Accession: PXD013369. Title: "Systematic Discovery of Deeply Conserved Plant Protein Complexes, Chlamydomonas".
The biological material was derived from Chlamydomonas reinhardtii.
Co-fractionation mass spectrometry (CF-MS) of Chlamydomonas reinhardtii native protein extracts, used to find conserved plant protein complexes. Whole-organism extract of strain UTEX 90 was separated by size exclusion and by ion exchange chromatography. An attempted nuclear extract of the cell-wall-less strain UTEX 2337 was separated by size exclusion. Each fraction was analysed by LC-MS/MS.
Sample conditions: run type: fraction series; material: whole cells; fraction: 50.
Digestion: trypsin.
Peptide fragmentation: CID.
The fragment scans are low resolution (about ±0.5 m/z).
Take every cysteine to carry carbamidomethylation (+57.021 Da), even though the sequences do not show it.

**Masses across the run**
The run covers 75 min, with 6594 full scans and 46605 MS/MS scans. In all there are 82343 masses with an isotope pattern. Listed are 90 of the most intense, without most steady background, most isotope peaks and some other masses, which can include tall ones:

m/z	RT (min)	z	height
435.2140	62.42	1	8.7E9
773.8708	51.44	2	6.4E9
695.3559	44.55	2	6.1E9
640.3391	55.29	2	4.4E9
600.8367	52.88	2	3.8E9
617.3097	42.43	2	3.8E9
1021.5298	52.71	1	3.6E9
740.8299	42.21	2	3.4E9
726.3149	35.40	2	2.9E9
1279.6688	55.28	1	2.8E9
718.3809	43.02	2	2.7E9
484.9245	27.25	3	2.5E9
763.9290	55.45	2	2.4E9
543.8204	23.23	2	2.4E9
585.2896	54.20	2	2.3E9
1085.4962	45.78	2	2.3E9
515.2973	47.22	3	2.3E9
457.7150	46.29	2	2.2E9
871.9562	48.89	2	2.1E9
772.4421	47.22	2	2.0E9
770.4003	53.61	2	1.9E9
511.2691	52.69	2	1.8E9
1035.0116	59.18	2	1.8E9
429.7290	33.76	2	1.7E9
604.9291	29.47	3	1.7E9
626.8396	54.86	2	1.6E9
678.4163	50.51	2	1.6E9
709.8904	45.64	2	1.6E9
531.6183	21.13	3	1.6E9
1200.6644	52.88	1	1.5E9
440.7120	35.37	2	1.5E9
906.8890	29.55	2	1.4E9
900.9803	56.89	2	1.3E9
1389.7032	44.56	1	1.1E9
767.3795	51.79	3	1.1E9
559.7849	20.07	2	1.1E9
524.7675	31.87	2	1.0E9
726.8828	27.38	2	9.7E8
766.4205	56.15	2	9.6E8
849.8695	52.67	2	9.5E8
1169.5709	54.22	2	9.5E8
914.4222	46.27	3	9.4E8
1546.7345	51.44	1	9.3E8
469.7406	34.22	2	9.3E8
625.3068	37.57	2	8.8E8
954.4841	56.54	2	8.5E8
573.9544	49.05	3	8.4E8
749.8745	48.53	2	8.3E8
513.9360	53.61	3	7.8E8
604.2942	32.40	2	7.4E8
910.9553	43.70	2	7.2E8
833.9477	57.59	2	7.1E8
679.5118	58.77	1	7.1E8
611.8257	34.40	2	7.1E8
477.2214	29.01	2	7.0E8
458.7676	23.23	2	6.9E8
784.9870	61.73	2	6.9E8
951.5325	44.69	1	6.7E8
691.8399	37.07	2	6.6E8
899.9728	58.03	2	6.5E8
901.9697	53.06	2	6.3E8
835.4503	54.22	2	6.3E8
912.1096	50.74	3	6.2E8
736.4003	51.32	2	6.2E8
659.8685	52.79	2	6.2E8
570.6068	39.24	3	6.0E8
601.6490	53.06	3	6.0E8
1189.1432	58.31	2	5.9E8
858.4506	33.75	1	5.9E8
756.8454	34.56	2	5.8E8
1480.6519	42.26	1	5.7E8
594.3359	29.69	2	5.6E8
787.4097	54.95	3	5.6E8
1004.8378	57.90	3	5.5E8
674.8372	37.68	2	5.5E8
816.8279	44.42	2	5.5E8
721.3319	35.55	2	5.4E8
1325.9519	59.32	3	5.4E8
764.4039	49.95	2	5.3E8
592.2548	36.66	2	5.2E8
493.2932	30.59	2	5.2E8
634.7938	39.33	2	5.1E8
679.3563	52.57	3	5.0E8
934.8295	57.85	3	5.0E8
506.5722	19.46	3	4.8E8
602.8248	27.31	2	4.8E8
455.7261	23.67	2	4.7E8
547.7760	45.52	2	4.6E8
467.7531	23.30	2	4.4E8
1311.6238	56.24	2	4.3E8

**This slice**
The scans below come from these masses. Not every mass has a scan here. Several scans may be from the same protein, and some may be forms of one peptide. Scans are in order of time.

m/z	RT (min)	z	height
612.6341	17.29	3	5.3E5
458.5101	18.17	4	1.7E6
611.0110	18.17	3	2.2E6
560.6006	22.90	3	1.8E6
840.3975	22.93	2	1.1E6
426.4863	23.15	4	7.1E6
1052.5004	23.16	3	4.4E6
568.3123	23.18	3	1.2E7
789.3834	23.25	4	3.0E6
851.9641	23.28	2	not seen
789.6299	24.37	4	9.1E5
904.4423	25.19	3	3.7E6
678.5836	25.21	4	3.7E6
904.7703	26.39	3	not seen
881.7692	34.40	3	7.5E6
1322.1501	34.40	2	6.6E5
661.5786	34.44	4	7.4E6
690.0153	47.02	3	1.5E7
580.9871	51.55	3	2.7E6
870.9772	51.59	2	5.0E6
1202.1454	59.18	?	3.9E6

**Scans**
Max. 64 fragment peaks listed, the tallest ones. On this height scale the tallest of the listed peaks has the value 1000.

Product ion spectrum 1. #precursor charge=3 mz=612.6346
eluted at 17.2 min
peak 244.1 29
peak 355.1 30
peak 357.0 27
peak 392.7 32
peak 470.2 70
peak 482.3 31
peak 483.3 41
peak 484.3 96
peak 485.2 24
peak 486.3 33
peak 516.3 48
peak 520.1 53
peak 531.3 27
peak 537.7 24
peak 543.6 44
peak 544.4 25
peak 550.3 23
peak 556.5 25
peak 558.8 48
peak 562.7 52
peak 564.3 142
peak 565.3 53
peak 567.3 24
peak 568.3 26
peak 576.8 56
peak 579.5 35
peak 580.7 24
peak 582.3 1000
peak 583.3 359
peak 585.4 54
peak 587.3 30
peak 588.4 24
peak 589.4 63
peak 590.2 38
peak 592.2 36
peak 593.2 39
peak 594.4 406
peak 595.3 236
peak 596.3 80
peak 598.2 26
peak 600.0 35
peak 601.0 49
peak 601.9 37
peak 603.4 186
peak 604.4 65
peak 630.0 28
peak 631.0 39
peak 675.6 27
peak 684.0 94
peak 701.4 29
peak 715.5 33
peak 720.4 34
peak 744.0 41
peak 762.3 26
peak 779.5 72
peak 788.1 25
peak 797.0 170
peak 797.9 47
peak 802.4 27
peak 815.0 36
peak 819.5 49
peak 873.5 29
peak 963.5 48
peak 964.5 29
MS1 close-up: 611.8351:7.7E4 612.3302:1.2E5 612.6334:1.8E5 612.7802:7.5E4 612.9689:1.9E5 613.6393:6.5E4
Peptide: RDVDTNTANEIHPEPK, probability 99%
From: RCC1-like domain-containing protein (CHLRE_12g498450v5, A8JGJ7)
Peak identities: 470.2 = y4, 720.4 = y6, 963.5 = y8, 486.3 = b4, 587.3 = b5, 701.4 = b6, 802.4 = b7, 873.5 = b8, 684.0 = b12^2+, 797.0 = b14^2+, 564.3 = b15^3+, 964.5 = y8 13C

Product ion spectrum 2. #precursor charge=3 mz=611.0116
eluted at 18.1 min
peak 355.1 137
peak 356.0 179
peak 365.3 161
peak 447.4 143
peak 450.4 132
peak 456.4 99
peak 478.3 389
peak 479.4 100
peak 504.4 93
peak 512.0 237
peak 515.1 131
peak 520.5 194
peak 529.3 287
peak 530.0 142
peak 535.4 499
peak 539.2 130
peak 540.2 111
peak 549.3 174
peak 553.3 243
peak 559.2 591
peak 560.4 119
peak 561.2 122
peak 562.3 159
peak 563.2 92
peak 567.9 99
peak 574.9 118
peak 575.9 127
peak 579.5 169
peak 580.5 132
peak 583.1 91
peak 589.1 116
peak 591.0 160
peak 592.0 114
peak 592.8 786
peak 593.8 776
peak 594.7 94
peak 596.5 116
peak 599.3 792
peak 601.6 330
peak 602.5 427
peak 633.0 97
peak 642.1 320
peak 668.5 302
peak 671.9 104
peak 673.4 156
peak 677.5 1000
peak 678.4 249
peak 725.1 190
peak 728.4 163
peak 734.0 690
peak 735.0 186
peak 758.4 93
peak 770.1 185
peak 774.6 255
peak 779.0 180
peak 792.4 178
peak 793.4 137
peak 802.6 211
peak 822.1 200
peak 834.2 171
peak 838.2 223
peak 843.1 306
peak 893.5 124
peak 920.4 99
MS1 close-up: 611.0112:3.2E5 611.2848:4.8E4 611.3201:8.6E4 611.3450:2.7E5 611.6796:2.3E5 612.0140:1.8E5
Peptide: GVAHIAGGEQHTLALTKK, probability 99%
From: RCC1-like domain-containing protein (CHLRE_12g498450v5, A8JGJ7)
Peak identities: 673.4 = y6, 774.6 = y7, 642.1 = y12^2+, 677.5 = y13^2+, 734.0 = y14^2+, 802.6 = y15^2+, 535.4 = y15^3+, 838.2 = y16^2+, 559.2 = y16^3+, 365.3 = b4, 478.3 = b5, 549.3 = b6, 792.4 = b9, 920.4 = b10, 529.3 = b11^2+, 671.9 = b14^2+, 728.4 = b15^2+, 779.0 = b16^2+, 843.1 = b17^2+, 520.5 = y9^2+ or b11-H2O^2+, 479.4 = b5 13C

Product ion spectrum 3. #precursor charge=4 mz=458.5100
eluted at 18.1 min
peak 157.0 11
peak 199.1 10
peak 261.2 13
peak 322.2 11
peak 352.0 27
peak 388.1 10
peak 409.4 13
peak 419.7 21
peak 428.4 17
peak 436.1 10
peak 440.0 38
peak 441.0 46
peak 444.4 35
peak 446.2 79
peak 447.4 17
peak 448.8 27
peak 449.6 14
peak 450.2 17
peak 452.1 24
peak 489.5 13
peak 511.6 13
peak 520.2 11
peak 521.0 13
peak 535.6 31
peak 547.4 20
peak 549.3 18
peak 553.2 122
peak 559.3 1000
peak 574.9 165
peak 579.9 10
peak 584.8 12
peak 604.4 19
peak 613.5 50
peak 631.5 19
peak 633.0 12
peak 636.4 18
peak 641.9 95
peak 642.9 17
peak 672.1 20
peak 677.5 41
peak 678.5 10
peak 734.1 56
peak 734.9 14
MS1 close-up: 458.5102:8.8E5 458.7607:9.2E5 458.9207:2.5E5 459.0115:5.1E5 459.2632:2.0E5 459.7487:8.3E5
The same neutral mass as scan 2, at another charge and at about the same time. The peaks in common include that scan's b14^2+, y12^2+, y13^2+, y14^2+, y15^3+ and y16^3+.
Peptide: GVAHIAGGEQHTLALTKK, probability 99%
From: RCC1-like domain-containing protein (CHLRE_12g498450v5, A8JGJ7)
Peak identities: 613.5 = y11^2+, 641.9 = y12^2+, 677.5 = y13^2+, 734.1 = y14^2+, 535.6 = y15^3+, 559.3 = y16^3+, 672.1 = b14^2+, 553.2 = y16-H2O^3+

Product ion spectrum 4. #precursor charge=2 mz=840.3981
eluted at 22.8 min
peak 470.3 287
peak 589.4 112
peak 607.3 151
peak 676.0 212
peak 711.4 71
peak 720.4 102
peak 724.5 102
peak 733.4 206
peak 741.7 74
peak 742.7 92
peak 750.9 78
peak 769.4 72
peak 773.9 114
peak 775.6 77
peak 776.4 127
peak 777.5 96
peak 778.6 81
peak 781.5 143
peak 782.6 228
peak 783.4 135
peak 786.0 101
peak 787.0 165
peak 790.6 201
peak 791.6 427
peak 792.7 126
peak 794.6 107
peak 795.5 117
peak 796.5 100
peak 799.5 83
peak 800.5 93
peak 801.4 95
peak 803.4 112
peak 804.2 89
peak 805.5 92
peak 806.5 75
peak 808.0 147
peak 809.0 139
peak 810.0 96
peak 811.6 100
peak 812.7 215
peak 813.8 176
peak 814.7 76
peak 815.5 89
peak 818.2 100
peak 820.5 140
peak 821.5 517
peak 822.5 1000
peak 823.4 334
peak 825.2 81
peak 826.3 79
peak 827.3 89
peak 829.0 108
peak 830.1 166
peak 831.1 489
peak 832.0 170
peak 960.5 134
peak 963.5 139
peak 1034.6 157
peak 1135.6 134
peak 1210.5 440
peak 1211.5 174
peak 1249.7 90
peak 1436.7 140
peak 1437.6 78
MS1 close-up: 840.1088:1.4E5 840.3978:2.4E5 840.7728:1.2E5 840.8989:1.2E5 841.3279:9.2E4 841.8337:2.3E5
Compared with scan 1, this peptide measures about 156.10 Da lighter. The peaks in common include that scan's y4, y6 and y8.
Peptide: DVDTNTANEIHPEPK, probability 99%
From: RCC1-like domain-containing protein (CHLRE_12g498450v5, A8JGJ7)
Peak identities: 470.3 = y4, 607.3 = y5, 720.4 = y6, 963.5 = y8, 1034.6 = y9, 1135.6 = y10, 1249.7 = y11, 676.0 = y12^2+, 733.4 = y13^2+, 960.5 = b9, 1210.5 = b11, 1436.7 = b13, 589.4 = y5-H2O, 803.4 = a8, 831.1 = p-H2O^2+, 1211.5 = b11 13C, 1437.6 = b13 13C

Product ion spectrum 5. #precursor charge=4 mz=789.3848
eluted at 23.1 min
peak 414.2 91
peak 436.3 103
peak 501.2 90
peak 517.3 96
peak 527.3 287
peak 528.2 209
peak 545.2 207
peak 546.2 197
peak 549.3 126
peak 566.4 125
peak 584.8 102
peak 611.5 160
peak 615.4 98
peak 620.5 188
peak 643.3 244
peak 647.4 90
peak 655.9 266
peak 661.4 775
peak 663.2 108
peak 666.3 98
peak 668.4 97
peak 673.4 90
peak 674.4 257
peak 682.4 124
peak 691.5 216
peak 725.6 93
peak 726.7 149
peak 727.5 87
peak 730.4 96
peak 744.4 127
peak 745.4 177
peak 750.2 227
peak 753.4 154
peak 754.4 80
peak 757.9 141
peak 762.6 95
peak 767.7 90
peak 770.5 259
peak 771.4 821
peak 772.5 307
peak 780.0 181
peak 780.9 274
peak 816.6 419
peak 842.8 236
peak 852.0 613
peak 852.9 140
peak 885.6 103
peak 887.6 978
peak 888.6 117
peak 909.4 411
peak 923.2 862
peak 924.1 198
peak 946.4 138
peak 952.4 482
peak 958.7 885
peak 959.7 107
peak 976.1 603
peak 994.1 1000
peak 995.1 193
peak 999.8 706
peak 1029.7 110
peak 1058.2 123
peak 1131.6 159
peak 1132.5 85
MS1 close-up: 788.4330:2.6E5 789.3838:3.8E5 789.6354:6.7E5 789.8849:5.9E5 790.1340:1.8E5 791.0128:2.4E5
Peptide: SAAAEAKPEANGAAAAAAATEAKPAEDEKEGEK, probability 99%
From: RCC1-like domain-containing protein (CHLRE_12g498450v5, A8JGJ7)
Peak identities: 1131.6 = y10, 816.6 = y15^2+, 852.0 = y16^2+, 887.6 = y17^2+, 923.2 = y18^2+, 958.7 = y19^2+, 994.1 = y20^2+, 1029.7 = y21^2+, 1058.2 = y22^2+, 952.4 = y29^3+, 976.1 = y30^3+, 999.8 = y31^3+, 501.2 = b6, 549.3 = b12^2+, 584.8 = b13^2+, 620.5 = b14^2+, 655.9 = b15^2+, 691.5 = b16^2+, 762.6 = b18^2+, 909.4 = y28^3+ or b10-NH3, 1132.5 = y10 13C

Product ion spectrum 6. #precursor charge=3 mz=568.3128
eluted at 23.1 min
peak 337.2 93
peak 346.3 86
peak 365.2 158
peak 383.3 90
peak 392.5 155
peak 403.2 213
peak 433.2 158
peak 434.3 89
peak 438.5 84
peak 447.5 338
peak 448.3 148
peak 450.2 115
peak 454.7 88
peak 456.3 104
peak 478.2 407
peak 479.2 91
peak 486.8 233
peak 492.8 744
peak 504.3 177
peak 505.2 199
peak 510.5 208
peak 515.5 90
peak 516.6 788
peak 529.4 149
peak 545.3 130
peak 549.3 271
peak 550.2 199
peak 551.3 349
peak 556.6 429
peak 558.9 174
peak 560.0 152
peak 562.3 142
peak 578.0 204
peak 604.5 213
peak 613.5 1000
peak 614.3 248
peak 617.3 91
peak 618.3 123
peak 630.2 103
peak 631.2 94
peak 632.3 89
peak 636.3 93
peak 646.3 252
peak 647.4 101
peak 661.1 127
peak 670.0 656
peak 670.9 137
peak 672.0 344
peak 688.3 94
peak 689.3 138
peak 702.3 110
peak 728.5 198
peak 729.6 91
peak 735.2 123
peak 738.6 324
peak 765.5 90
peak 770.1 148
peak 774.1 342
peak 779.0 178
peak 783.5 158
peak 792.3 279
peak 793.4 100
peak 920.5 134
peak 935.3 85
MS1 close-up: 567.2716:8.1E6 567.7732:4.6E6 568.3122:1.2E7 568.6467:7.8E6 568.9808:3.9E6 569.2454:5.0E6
Against scan 3, this peptide measures about 128.09 Da lighter. Recurring here: that scan's b14^2+. Shifted by that mass, divided by the ion's charge: scan 3's y12^2+ to 578.0 (y11^2+ here), y13^2+ to 613.5 (y12^2+ here), y14^2+ to 670.0 (y13^2+ here), y15^3+ to 492.8 (y14^3+ here), y16^3+ to 516.6 (y15^3+ here).
Peptide: GVAHIAGGEQHTLALTK, probability 99%
From: RCC1-like domain-containing protein (CHLRE_12g498450v5, A8JGJ7)
Peak identities: 545.3 = y5, 646.3 = y6, 783.5 = y7, 456.3 = y8^2+, 578.0 = y11^2+, 613.5 = y12^2+, 670.0 = y13^2+, 738.6 = y14^2+, 492.8 = y14^3+, 774.1 = y15^2+, 516.6 = y15^3+, 365.2 = b4, 478.2 = b5, 792.3 = b9, 920.5 = b10, 529.4 = b11^2+, 636.3 = b13^2+, 672.0 = b14^2+, 728.5 = b15^2+, 779.0 = b16^2+, 549.3 = b6 or y10^2+, 479.2 = b5 13C, 647.4 = y6 13C, 793.4 = b9 13C

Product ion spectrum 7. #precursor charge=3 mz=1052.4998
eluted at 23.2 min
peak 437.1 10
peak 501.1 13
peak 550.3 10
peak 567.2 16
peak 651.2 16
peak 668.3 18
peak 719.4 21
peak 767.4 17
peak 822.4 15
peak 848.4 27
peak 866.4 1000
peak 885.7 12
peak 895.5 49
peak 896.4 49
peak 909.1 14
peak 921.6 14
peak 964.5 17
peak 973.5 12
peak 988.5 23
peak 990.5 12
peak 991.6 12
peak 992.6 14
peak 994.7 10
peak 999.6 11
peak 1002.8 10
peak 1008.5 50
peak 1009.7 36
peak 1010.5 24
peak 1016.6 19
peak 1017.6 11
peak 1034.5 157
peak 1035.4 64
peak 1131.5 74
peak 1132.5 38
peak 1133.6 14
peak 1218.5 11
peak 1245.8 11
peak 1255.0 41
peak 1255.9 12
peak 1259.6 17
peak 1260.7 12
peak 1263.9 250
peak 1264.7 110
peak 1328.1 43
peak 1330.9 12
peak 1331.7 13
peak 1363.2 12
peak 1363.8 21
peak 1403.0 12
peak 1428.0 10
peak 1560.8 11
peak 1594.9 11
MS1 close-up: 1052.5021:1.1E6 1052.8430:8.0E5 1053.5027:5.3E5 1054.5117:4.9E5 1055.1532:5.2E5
Peptide: no reliable match

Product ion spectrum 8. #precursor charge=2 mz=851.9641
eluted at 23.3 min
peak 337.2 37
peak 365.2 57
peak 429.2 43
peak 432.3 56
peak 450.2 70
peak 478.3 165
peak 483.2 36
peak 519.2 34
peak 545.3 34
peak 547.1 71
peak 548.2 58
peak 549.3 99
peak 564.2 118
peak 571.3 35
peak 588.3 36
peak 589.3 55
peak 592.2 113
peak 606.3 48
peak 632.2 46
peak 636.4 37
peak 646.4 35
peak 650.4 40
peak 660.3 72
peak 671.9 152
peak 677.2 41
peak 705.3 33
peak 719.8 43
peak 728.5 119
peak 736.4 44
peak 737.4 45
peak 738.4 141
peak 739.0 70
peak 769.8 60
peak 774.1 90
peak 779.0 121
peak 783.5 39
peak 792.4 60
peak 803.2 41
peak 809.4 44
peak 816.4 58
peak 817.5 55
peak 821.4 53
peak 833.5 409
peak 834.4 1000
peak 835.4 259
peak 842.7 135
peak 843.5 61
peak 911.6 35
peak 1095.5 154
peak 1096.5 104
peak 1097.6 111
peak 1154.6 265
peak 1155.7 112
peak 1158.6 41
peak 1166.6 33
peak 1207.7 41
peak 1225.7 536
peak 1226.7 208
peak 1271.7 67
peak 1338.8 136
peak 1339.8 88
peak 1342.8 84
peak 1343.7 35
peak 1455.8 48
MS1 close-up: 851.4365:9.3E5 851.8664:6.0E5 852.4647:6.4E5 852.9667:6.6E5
The same neutral mass as scan 6, in a different charge state and at about the same time. The peaks in common include scan 6's b14^2+, b15^2+, b16^2+, y5, y6, y7, y14^2+ and y15^2+.
Peptide: GVAHIAGGEQHTLALTK, probability 99%
From: RCC1-like domain-containing protein (CHLRE_12g498450v5, A8JGJ7)
Peak identities: 432.3 = y4, 545.3 = y5, 646.4 = y6, 783.5 = y7, 911.6 = y8, 1097.6 = y10, 1154.6 = y11, 1225.7 = y12, 1338.8 = y13, 738.4 = y14^2+, 774.1 = y15^2+, 365.2 = b4, 478.3 = b5, 549.3 = b6, 606.3 = b7, 792.4 = b9, 1158.6 = b12, 1271.7 = b13, 1342.8 = b14, 671.9 = b14^2+, 1455.8 = b15, 728.5 = b15^2+, 779.0 = b16^2+, 1207.7 = y12-H2O, 588.3 = b7-H2O, 589.3 = b7-NH3, 337.2 = a4, 842.7 = p-H2O^2+, 1155.7 = y11 13C, 1226.7 = y12 13C, 1339.8 = y13 13C, 1343.7 = b14 13C

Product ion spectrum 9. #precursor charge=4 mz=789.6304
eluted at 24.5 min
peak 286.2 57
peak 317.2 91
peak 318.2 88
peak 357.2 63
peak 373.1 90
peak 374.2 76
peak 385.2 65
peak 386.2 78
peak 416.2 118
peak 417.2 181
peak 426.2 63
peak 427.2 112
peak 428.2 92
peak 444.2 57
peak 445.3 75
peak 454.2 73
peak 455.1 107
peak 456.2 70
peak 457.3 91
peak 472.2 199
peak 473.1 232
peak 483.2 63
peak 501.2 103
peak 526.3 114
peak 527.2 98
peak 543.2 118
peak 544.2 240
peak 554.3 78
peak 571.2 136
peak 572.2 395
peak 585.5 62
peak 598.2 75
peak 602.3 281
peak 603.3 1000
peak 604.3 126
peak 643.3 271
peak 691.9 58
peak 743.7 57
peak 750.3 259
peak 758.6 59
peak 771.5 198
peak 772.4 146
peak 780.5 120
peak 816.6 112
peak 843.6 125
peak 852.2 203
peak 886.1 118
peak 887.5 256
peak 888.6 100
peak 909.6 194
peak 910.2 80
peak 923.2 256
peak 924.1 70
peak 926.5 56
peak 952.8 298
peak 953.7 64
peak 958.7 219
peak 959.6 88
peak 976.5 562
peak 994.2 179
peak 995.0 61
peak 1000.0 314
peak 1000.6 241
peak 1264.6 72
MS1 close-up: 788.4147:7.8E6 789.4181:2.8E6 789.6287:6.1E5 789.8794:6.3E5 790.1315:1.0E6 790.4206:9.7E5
Relative to scan 5, the neutral mass is about 0.98 Da heavier. The peaks in common include that scan's y16^2+, y17^2+, y18^2+, y19^2+, y20^2+, y29^3+, y30^3+ and y31^3+.
Peptide: SAAAEAKPEAN(deam)GAAAAAAATEAKPAEDEKEGEK, probability 90%
From: RCC1-like domain-containing protein (CHLRE_12g498450v5, A8JGJ7)
Peak identities: 852.2 = y16^2+, 887.5 = y17^2+, 923.2 = y18^2+, 958.7 = y19^2+, 994.2 = y20^2+, 886.1 = y27^3+, 952.8 = y29^3+, 976.5 = y30^3+, 1000.0 = y31^3+, 501.2 = b6, 926.5 = b10, 585.5 = b13^2+, 691.9 = b16^2+, 444.2 = y4-H2O, 445.3 = y4-NH3, 572.2 = y5-H2O, 483.2 = b6-H2O, 909.6 = y28^3+ or b10-NH3

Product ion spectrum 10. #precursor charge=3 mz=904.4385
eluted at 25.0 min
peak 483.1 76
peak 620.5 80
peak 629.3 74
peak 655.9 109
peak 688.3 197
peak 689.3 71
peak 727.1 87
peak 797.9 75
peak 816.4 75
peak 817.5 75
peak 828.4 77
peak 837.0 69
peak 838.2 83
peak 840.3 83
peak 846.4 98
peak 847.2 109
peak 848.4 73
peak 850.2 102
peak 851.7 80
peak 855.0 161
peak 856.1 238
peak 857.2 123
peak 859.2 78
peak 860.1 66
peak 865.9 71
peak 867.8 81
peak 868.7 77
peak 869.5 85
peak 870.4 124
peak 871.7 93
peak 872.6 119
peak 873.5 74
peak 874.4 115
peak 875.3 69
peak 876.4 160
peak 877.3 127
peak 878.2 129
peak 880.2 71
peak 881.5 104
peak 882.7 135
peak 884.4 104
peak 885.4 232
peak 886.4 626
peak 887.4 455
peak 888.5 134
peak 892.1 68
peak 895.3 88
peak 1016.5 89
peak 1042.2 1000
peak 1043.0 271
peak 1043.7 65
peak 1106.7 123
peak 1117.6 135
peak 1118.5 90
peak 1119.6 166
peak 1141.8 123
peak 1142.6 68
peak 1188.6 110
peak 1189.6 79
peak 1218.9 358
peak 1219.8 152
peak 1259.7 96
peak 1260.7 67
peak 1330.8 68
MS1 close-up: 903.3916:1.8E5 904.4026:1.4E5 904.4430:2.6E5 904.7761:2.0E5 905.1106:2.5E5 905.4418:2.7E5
Compared with scan 5, the neutral mass is about 443.22 Da lighter. The peaks in common include scan 5's b14^2+ and b15^2+. Moved by the same mass: scan 5's y10 to 688.3 (y6 here).
Peptide: SAAAEAKPEANGAAAAAAATEAKPAEDEK, probability 99%
From: RCC1-like domain-containing protein (CHLRE_12g498450v5, A8JGJ7)
Peak identities: 688.3 = y6, 816.4 = y7, 1016.5 = y9, 1117.6 = y10, 1188.6 = y11, 1259.7 = y12, 1330.8 = y13, 1042.2 = y22^2+, 1141.8 = y24^2+, 629.3 = b7, 620.5 = b14^2+, 655.9 = b15^2+, 727.1 = b17^2+, 797.9 = b19^2+, 1218.9 = b27^2+, 856.1 = b28^3+, 870.4 = y8-NH3, 483.1 = b6-H2O, 689.3 = y6 13C, 1118.5 = y10 13C, 1189.6 = y11 13C, 1260.7 = y12 13C

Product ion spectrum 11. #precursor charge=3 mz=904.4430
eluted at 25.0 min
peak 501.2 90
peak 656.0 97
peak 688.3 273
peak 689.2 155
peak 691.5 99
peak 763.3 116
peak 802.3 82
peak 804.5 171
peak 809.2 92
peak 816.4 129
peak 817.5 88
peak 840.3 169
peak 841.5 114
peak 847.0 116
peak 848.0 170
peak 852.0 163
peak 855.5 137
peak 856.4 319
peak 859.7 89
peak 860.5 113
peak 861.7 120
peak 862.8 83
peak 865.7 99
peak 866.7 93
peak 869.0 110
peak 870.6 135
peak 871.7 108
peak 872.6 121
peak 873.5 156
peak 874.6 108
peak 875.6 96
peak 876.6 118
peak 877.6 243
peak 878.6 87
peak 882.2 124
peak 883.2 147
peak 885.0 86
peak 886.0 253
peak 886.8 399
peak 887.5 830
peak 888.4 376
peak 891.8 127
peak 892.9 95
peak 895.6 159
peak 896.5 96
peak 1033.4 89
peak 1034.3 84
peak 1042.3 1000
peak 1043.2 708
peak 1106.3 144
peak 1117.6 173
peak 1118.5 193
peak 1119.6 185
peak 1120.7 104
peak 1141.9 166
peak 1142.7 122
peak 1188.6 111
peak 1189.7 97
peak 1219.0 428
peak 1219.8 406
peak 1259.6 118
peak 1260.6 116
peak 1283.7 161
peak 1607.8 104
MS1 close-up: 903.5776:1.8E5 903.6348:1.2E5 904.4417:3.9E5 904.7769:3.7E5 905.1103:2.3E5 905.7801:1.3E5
The same precursor as scan 10 and at about the same time. The peaks in common include that scan's b27^2+, y6, y7, y10, y11, y12, y22^2+ and y24^2+.
Peptide: SAAAEAKPEANGAAAAAAATEAKPAEDEK, probability 99%
From: RCC1-like domain-containing protein (CHLRE_12g498450v5, A8JGJ7)
Peak identities: 688.3 = y6, 816.4 = y7, 887.5 = y8, 1117.6 = y10, 1188.6 = y11, 1259.6 = y12, 1042.3 = y22^2+, 1106.3 = y23^2+, 1141.9 = y24^2+, 852.0 = y27^3+, 501.2 = b6, 855.5 = b9, 656.0 = b15^2+, 691.5 = b16^2+, 1219.0 = b27^2+, 689.2 = y6 13C, 817.5 = y7 13C, 888.4 = y8 13C, 1189.7 = y11 13C, 1260.6 = y12 13C

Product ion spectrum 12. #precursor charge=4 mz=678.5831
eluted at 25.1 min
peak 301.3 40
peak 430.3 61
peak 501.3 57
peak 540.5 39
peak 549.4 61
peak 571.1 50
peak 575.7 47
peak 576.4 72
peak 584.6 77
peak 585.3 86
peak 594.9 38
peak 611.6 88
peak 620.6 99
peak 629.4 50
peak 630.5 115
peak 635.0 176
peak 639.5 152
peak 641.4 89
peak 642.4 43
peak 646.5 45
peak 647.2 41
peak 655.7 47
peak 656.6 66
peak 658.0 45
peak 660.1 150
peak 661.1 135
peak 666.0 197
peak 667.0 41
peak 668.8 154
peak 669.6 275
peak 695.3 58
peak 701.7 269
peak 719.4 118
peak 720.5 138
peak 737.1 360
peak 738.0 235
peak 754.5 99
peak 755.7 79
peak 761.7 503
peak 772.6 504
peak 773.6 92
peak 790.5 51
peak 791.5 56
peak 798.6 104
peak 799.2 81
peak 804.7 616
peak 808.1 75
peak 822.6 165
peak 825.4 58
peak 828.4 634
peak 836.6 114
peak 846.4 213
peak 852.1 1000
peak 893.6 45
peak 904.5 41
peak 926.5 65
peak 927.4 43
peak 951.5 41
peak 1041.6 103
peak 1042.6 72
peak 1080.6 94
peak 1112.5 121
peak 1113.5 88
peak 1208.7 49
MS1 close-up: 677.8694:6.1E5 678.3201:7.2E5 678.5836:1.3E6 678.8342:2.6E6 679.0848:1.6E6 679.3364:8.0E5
Same neutral mass as scan 11, at another charge and at about the same time. Shared peaks include scan 11's b6, b15^2+ and y27^3+.
Peptide: SAAAEAKPEANGAAAAAAATEAKPAEDEK, probability 99%
From: RCC1-like domain-containing protein (CHLRE_12g498450v5, A8JGJ7)
Peak identities: 594.9 = y11^2+, 630.5 = y12^2+, 666.0 = y13^2+, 701.7 = y14^2+, 737.1 = y15^2+, 772.6 = y16^2+, 808.1 = y17^2+, 836.6 = y18^2+, 893.6 = y19^2+, 761.7 = y24^3+, 804.7 = y25^3+, 828.4 = y26^3+, 852.1 = y27^3+, 301.3 = b4, 430.3 = b5, 501.3 = b6, 629.4 = b7, 926.5 = b10, 549.4 = b12^2+, 585.3 = b13^2+, 620.6 = b14^2+, 655.7 = b15^2+, 1080.6 = b12-NH3, 927.4 = b10 13C

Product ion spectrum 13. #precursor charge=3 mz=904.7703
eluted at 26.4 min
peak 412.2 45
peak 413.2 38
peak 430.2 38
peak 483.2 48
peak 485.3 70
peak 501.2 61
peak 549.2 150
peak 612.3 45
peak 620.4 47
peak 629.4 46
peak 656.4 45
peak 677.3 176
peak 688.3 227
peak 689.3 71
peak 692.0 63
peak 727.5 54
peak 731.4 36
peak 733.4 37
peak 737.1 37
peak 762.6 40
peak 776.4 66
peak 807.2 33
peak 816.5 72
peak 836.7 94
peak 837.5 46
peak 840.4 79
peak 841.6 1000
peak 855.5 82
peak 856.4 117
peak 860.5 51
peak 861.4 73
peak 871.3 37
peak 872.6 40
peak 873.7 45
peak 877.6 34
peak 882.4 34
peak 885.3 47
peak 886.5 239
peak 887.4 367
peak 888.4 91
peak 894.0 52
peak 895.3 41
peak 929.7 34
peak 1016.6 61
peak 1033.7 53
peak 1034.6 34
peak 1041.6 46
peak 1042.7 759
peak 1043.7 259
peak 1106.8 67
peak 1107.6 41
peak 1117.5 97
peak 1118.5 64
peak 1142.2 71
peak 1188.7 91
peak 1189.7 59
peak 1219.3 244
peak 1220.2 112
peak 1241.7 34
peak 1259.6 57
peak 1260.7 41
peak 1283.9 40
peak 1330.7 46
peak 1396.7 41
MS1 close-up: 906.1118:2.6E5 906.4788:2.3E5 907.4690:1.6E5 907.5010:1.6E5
Compared with scan 11, this peptide measures about 0.98 Da heavier. Shared peaks include that scan's y7, y8, y10, y11, y12, y22^2+, y23^2+ and y24^2+.
Peptide: SAAAEAKPEAN(deam)GAAAAAAATEAKPAEDEK, probability 90%
From: RCC1-like domain-containing protein (CHLRE_12g498450v5, A8JGJ7)
Peak identities: 688.3 = y6, 816.5 = y7, 887.4 = y8, 1016.6 = y9, 1117.5 = y10, 1188.7 = y11, 1259.6 = y12, 1330.7 = y13, 737.1 = y15^2+, 836.7 = y18^2+, 894.0 = y19^2+, 929.7 = y20^2+, 1042.7 = y22^2+, 1106.8 = y23^2+, 1142.2 = y24^2+, 430.2 = b5, 501.2 = b6, 629.4 = b7, 855.5 = b9, 1041.6 = b11, 656.4 = b15^2+, 692.0 = b16^2+, 727.5 = b17^2+, 1219.3 = b27^2+, 856.4 = b28^3+, 412.2 = b5-H2O, 483.2 = b6-H2O, 689.3 = y6 13C, 888.4 = y8 13C, 1118.5 = y10 13C, 1189.7 = y11 13C, 1260.7 = y12 13C

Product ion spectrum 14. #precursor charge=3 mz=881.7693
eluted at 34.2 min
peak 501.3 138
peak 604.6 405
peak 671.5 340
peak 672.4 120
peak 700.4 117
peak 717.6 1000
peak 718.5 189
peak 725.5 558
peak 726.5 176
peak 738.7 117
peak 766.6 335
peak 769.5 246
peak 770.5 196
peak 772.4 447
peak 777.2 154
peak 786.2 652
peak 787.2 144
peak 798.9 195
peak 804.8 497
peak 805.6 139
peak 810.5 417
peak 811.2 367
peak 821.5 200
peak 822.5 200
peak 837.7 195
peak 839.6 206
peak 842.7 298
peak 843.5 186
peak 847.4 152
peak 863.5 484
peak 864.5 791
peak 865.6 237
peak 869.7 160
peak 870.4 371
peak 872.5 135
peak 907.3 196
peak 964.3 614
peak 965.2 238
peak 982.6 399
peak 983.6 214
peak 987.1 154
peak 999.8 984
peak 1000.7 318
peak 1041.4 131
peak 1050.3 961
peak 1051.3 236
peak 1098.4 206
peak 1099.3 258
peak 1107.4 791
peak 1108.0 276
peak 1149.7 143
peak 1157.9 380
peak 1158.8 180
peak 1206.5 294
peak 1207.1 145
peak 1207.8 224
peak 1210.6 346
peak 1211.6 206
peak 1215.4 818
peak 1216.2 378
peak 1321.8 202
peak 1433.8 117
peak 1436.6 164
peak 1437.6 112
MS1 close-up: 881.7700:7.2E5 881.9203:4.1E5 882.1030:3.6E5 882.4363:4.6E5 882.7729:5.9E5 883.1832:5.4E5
Compared with scan 4, the neutral mass is about 963.50 Da heavier. The peaks in common include that scan's b11 and b13. Moved by the same mass, divided by the ion's charge: that scan's y4 to 1433.8 (y14 here), y12^2+ to 1157.9 (y22^2+ here), y13^2+ to 1215.4 (y23^2+ here).
Peptide: DVDTNTANEIHPEPKPVDGLPEGAK, probability 99%
From: RCC1-like domain-containing protein (CHLRE_12g498450v5, A8JGJ7)
Peak identities: 501.3 = y5, 671.5 = y7, 982.6 = y10, 1207.8 = y12, 604.6 = y12^2+, 1433.8 = y14, 717.6 = y14^2+, 842.7 = y16^2+, 907.3 = y17^2+, 964.3 = y18^2+, 999.8 = y19^2+, 1050.3 = y20^2+, 1107.4 = y21^2+, 738.7 = y21^3+, 1157.9 = y22^2+, 772.4 = y22^3+, 1215.4 = y23^2+, 810.5 = y23^3+, 1210.6 = b11, 1436.6 = b13, 987.1 = b18^2+, 769.5 = y8-NH3, 700.4 = b7-NH3 or y20^3+, 786.2 = y15^2+ or y8, 672.4 = y7 13C, 983.6 = y10 13C, 1211.6 = b11 13C, 1437.6 = b13 13C

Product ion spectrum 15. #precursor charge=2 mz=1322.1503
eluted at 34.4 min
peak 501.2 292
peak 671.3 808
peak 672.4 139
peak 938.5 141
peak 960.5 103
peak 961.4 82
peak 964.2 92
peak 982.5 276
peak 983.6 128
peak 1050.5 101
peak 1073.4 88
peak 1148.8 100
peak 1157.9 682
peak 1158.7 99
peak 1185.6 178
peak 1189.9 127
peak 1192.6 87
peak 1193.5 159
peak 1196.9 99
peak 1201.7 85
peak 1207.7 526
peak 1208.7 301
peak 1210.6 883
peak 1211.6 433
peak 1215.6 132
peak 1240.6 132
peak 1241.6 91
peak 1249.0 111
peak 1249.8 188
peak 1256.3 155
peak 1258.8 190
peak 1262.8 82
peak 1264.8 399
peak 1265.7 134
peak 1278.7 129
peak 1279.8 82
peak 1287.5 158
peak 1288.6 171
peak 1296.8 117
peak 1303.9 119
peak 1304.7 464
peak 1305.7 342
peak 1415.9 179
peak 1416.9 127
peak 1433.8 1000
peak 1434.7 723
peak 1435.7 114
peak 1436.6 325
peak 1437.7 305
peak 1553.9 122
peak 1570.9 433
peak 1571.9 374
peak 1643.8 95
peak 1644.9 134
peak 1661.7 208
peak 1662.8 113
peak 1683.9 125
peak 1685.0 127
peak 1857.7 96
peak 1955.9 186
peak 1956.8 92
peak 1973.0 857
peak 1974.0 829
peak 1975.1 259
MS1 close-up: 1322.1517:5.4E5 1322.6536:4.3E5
The same neutral mass as scan 14, at another charge and at about the same time. Shared peaks include scan 14's y5, y7, y10, y12, y14, y18^2+, y20^2+ and y22^2+.
Peptide: DVDTNTANEIHPEPKPVDGLPEGAK, probability 99%
From: RCC1-like domain-containing protein (CHLRE_12g498450v5, A8JGJ7)
Peak identities: 501.2 = y5, 671.3 = y7, 982.5 = y10, 1207.7 = y12, 1433.8 = y14, 1570.9 = y15, 1683.9 = y16, 964.2 = y18^2+, 1050.5 = y20^2+, 1157.9 = y22^2+, 1264.8 = y24^2+, 960.5 = b9, 1073.4 = b10, 1210.6 = b11, 1436.6 = b13, 1661.7 = b15, 1973.0 = b18, 1415.9 = y14-H2O, 1192.6 = b11-H2O, 1193.5 = b11-NH3, 1643.8 = b15-H2O, 1955.9 = b18-NH3, 672.4 = y7 13C, 983.6 = y10 13C, 1208.7 = y12 13C, 1211.6 = b11 13C, 1416.9 = y14-H2O 13C, 1434.7 = y14 13C, 1437.7 = b13 13C, 1571.9 = y15 13C, 1662.8 = b15 13C, 1685.0 = y16 13C, 1956.8 = b18-NH3 13C, 1974.0 = b18 13C

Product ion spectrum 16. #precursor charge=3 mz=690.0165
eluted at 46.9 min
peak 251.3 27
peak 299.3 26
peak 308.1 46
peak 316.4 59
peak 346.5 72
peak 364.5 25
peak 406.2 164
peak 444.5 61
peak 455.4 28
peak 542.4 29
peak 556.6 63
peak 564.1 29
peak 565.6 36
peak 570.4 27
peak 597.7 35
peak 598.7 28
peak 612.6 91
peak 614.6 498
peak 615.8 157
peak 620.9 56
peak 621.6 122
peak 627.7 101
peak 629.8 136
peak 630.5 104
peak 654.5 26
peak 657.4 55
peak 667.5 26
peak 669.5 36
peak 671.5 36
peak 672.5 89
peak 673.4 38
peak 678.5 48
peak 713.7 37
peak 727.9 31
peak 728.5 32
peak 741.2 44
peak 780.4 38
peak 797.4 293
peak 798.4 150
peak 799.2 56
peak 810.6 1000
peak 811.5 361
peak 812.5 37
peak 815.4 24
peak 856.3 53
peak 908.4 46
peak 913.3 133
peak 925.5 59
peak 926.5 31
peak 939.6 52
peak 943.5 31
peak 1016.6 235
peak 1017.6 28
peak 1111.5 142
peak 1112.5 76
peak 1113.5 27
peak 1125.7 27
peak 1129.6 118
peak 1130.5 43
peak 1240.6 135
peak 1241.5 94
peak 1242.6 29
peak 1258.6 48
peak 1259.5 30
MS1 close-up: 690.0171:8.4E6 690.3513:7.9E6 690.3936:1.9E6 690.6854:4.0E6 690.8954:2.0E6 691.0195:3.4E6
Peptide: ENNDDNLKWEPVPVASLK, probability 99%
From: RCC1-like domain-containing protein (CHLRE_12g498450v5, A8JGJ7)
Peak identities: 614.6 = y6, 713.7 = y7, 810.6 = y8, 406.2 = y8^2+, 939.6 = y9, 1125.7 = y10, 627.7 = y11^2+, 741.2 = y13^2+, 856.3 = y15^2+, 913.3 = y16^2+, 815.4 = b7, 943.5 = b8, 1129.6 = b9, 1258.6 = b10, 629.8 = b10^2+, 678.5 = b11^2+, 797.4 = b7-H2O, 925.5 = b8-H2O, 1111.5 = b9-H2O, 1240.6 = b10-H2O, 615.8 = y6 13C, 798.4 = b7-H2O 13C, 811.5 = y8 13C, 1112.5 = b9-H2O 13C, 1130.5 = b9 13C, 1241.5 = b10-H2O 13C, 1259.5 = b10 13C

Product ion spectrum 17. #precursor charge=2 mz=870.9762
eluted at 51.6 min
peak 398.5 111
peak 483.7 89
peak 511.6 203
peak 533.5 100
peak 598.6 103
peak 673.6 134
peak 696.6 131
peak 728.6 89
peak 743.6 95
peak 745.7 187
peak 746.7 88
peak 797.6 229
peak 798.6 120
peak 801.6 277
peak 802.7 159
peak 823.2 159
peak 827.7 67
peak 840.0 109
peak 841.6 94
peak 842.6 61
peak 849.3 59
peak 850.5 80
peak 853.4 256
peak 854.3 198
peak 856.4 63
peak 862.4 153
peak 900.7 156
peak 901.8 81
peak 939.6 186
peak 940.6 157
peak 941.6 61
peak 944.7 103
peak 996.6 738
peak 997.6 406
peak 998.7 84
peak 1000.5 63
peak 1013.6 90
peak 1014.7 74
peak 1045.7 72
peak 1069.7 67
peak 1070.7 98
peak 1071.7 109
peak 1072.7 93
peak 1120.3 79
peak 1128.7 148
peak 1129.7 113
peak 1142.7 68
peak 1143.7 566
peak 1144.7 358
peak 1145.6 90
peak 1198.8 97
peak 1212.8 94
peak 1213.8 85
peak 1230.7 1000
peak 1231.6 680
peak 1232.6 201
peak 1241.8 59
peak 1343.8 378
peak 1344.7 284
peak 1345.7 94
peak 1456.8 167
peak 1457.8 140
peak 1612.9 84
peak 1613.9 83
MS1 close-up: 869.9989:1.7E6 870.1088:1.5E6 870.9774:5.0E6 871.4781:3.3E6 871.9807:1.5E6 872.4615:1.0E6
Peptide: KGVLLSFGAATYGMLGR, probability 99%
From: RCC1-like domain-containing protein (CHLRE_12g498450v5, A8JGJ7)
Peak identities: 533.5 = y5, 696.6 = y6, 797.6 = y7, 939.6 = y9, 996.6 = y10, 1143.7 = y11, 1230.7 = y12, 1343.8 = y13, 1456.8 = y14, 1612.9 = y16, 398.5 = b4, 511.6 = b5, 598.6 = b6, 745.7 = b7, 944.7 = b10, 1045.7 = b11, 850.5 = y8-H2O, 728.6 = b7-NH3, 862.4 = p-H2O^2+, 746.7 = b7 13C, 798.6 = y7 13C, 997.6 = y10 13C, 1144.7 = y11 13C, 1231.6 = y12 13C, 1344.7 = y13 13C, 1457.8 = y14 13C, 1613.9 = y16 13C

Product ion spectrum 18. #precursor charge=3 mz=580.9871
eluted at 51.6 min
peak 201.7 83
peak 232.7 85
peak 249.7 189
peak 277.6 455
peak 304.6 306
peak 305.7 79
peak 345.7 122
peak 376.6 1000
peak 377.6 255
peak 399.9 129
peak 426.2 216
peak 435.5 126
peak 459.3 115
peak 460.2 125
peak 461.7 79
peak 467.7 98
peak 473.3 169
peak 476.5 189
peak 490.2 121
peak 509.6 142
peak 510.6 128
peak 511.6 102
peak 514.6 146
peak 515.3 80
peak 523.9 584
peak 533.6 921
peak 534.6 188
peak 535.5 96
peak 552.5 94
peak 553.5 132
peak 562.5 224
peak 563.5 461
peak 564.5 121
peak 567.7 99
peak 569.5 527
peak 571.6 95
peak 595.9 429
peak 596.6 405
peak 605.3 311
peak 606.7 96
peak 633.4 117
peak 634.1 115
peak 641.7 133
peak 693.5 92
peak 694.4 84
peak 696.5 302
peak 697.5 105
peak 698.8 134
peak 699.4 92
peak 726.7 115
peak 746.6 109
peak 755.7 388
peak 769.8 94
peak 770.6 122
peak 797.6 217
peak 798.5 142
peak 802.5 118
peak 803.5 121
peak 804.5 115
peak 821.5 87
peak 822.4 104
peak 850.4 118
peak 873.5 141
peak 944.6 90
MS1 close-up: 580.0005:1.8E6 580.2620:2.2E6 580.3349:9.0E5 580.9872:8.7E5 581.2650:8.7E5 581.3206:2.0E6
Same neutral mass as scan 17, in a different charge state and at about the same time. Recurring here: scan 17's b10, y5, y6 and y7.
Peptide: KGVLLSFGAATYGMLGR, probability 99%
From: RCC1-like domain-containing protein (CHLRE_12g498450v5, A8JGJ7)
Peak identities: 476.5 = y4, 533.6 = y5, 696.5 = y6, 797.6 = y7, 802.5 = b8, 873.5 = b9, 944.6 = b10, 605.3 = b12^2+, 633.4 = b13^2+, 755.7 = b15^2+, 461.7 = y9-H2O^2+, 595.9 = b12-H2O^2+, 534.6 = y5 13C, 697.5 = y6 13C, 798.5 = y7 13C

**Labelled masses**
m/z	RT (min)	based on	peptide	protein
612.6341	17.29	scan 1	RDVDTNTANEIHPEPK	RCC1-like domain-containing protein (A8JGJ7)
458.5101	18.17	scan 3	GVAHIAGGEQHTLALTKK	RCC1-like domain-containing protein (A8JGJ7)
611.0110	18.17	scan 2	GVAHIAGGEQHTLALTKK	RCC1-like domain-containing protein (A8JGJ7)
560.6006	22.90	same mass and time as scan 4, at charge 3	DVDTNTANEIHPEPK	RCC1-like domain-containing protein (A8JGJ7)
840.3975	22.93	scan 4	DVDTNTANEIHPEPK	RCC1-like domain-containing protein (A8JGJ7)
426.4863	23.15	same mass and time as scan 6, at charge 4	GVAHIAGGEQHTLALTK	RCC1-like domain-containing protein (A8JGJ7)
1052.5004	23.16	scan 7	no label	-
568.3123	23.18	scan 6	GVAHIAGGEQHTLALTK	RCC1-like domain-containing protein (A8JGJ7)
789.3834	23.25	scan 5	SAAAEAKPEANGAAAAAAATEAKPAEDEKEGEK	RCC1-like domain-containing protein (A8JGJ7)
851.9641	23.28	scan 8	GVAHIAGGEQHTLALTK	RCC1-like domain-containing protein (A8JGJ7)
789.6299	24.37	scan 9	SAAAEAKPEAN(deam)GAAAAAAATEAKPAEDEKEGEK	RCC1-like domain-containing protein (A8JGJ7)
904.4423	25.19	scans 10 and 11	SAAAEAKPEANGAAAAAAATEAKPAEDEK	RCC1-like domain-containing protein (A8JGJ7)
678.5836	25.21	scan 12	SAAAEAKPEANGAAAAAAATEAKPAEDEK	RCC1-like domain-containing protein (A8JGJ7)
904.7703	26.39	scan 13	SAAAEAKPEAN(deam)GAAAAAAATEAKPAEDEK	RCC1-like domain-containing protein (A8JGJ7)
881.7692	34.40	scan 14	DVDTNTANEIHPEPKPVDGLPEGAK	RCC1-like domain-containing protein (A8JGJ7)
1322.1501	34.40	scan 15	DVDTNTANEIHPEPKPVDGLPEGAK	RCC1-like domain-containing protein (A8JGJ7)
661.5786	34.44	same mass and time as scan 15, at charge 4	DVDTNTANEIHPEPKPVDGLPEGAK	RCC1-like domain-containing protein (A8JGJ7)
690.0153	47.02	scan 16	ENNDDNLKWEPVPVASLK	RCC1-like domain-containing protein (A8JGJ7)
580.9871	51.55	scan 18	KGVLLSFGAATYGMLGR	RCC1-like domain-containing protein (A8JGJ7)
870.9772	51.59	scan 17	KGVLLSFGAATYGMLGR	RCC1-like domain-containing protein (A8JGJ7)
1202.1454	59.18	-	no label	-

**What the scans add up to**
- Scans 1, 2, 3, 4, 5, 6, 8, 9, 10, 11, 12, 13, 14, 15, 16, 17 and 18: 9 peptides of RCC1-like domain-containing protein (CHLRE_12g498450v5, A8JGJ7). These scans cover residues 366-443 and 555-587 of its 606 residues.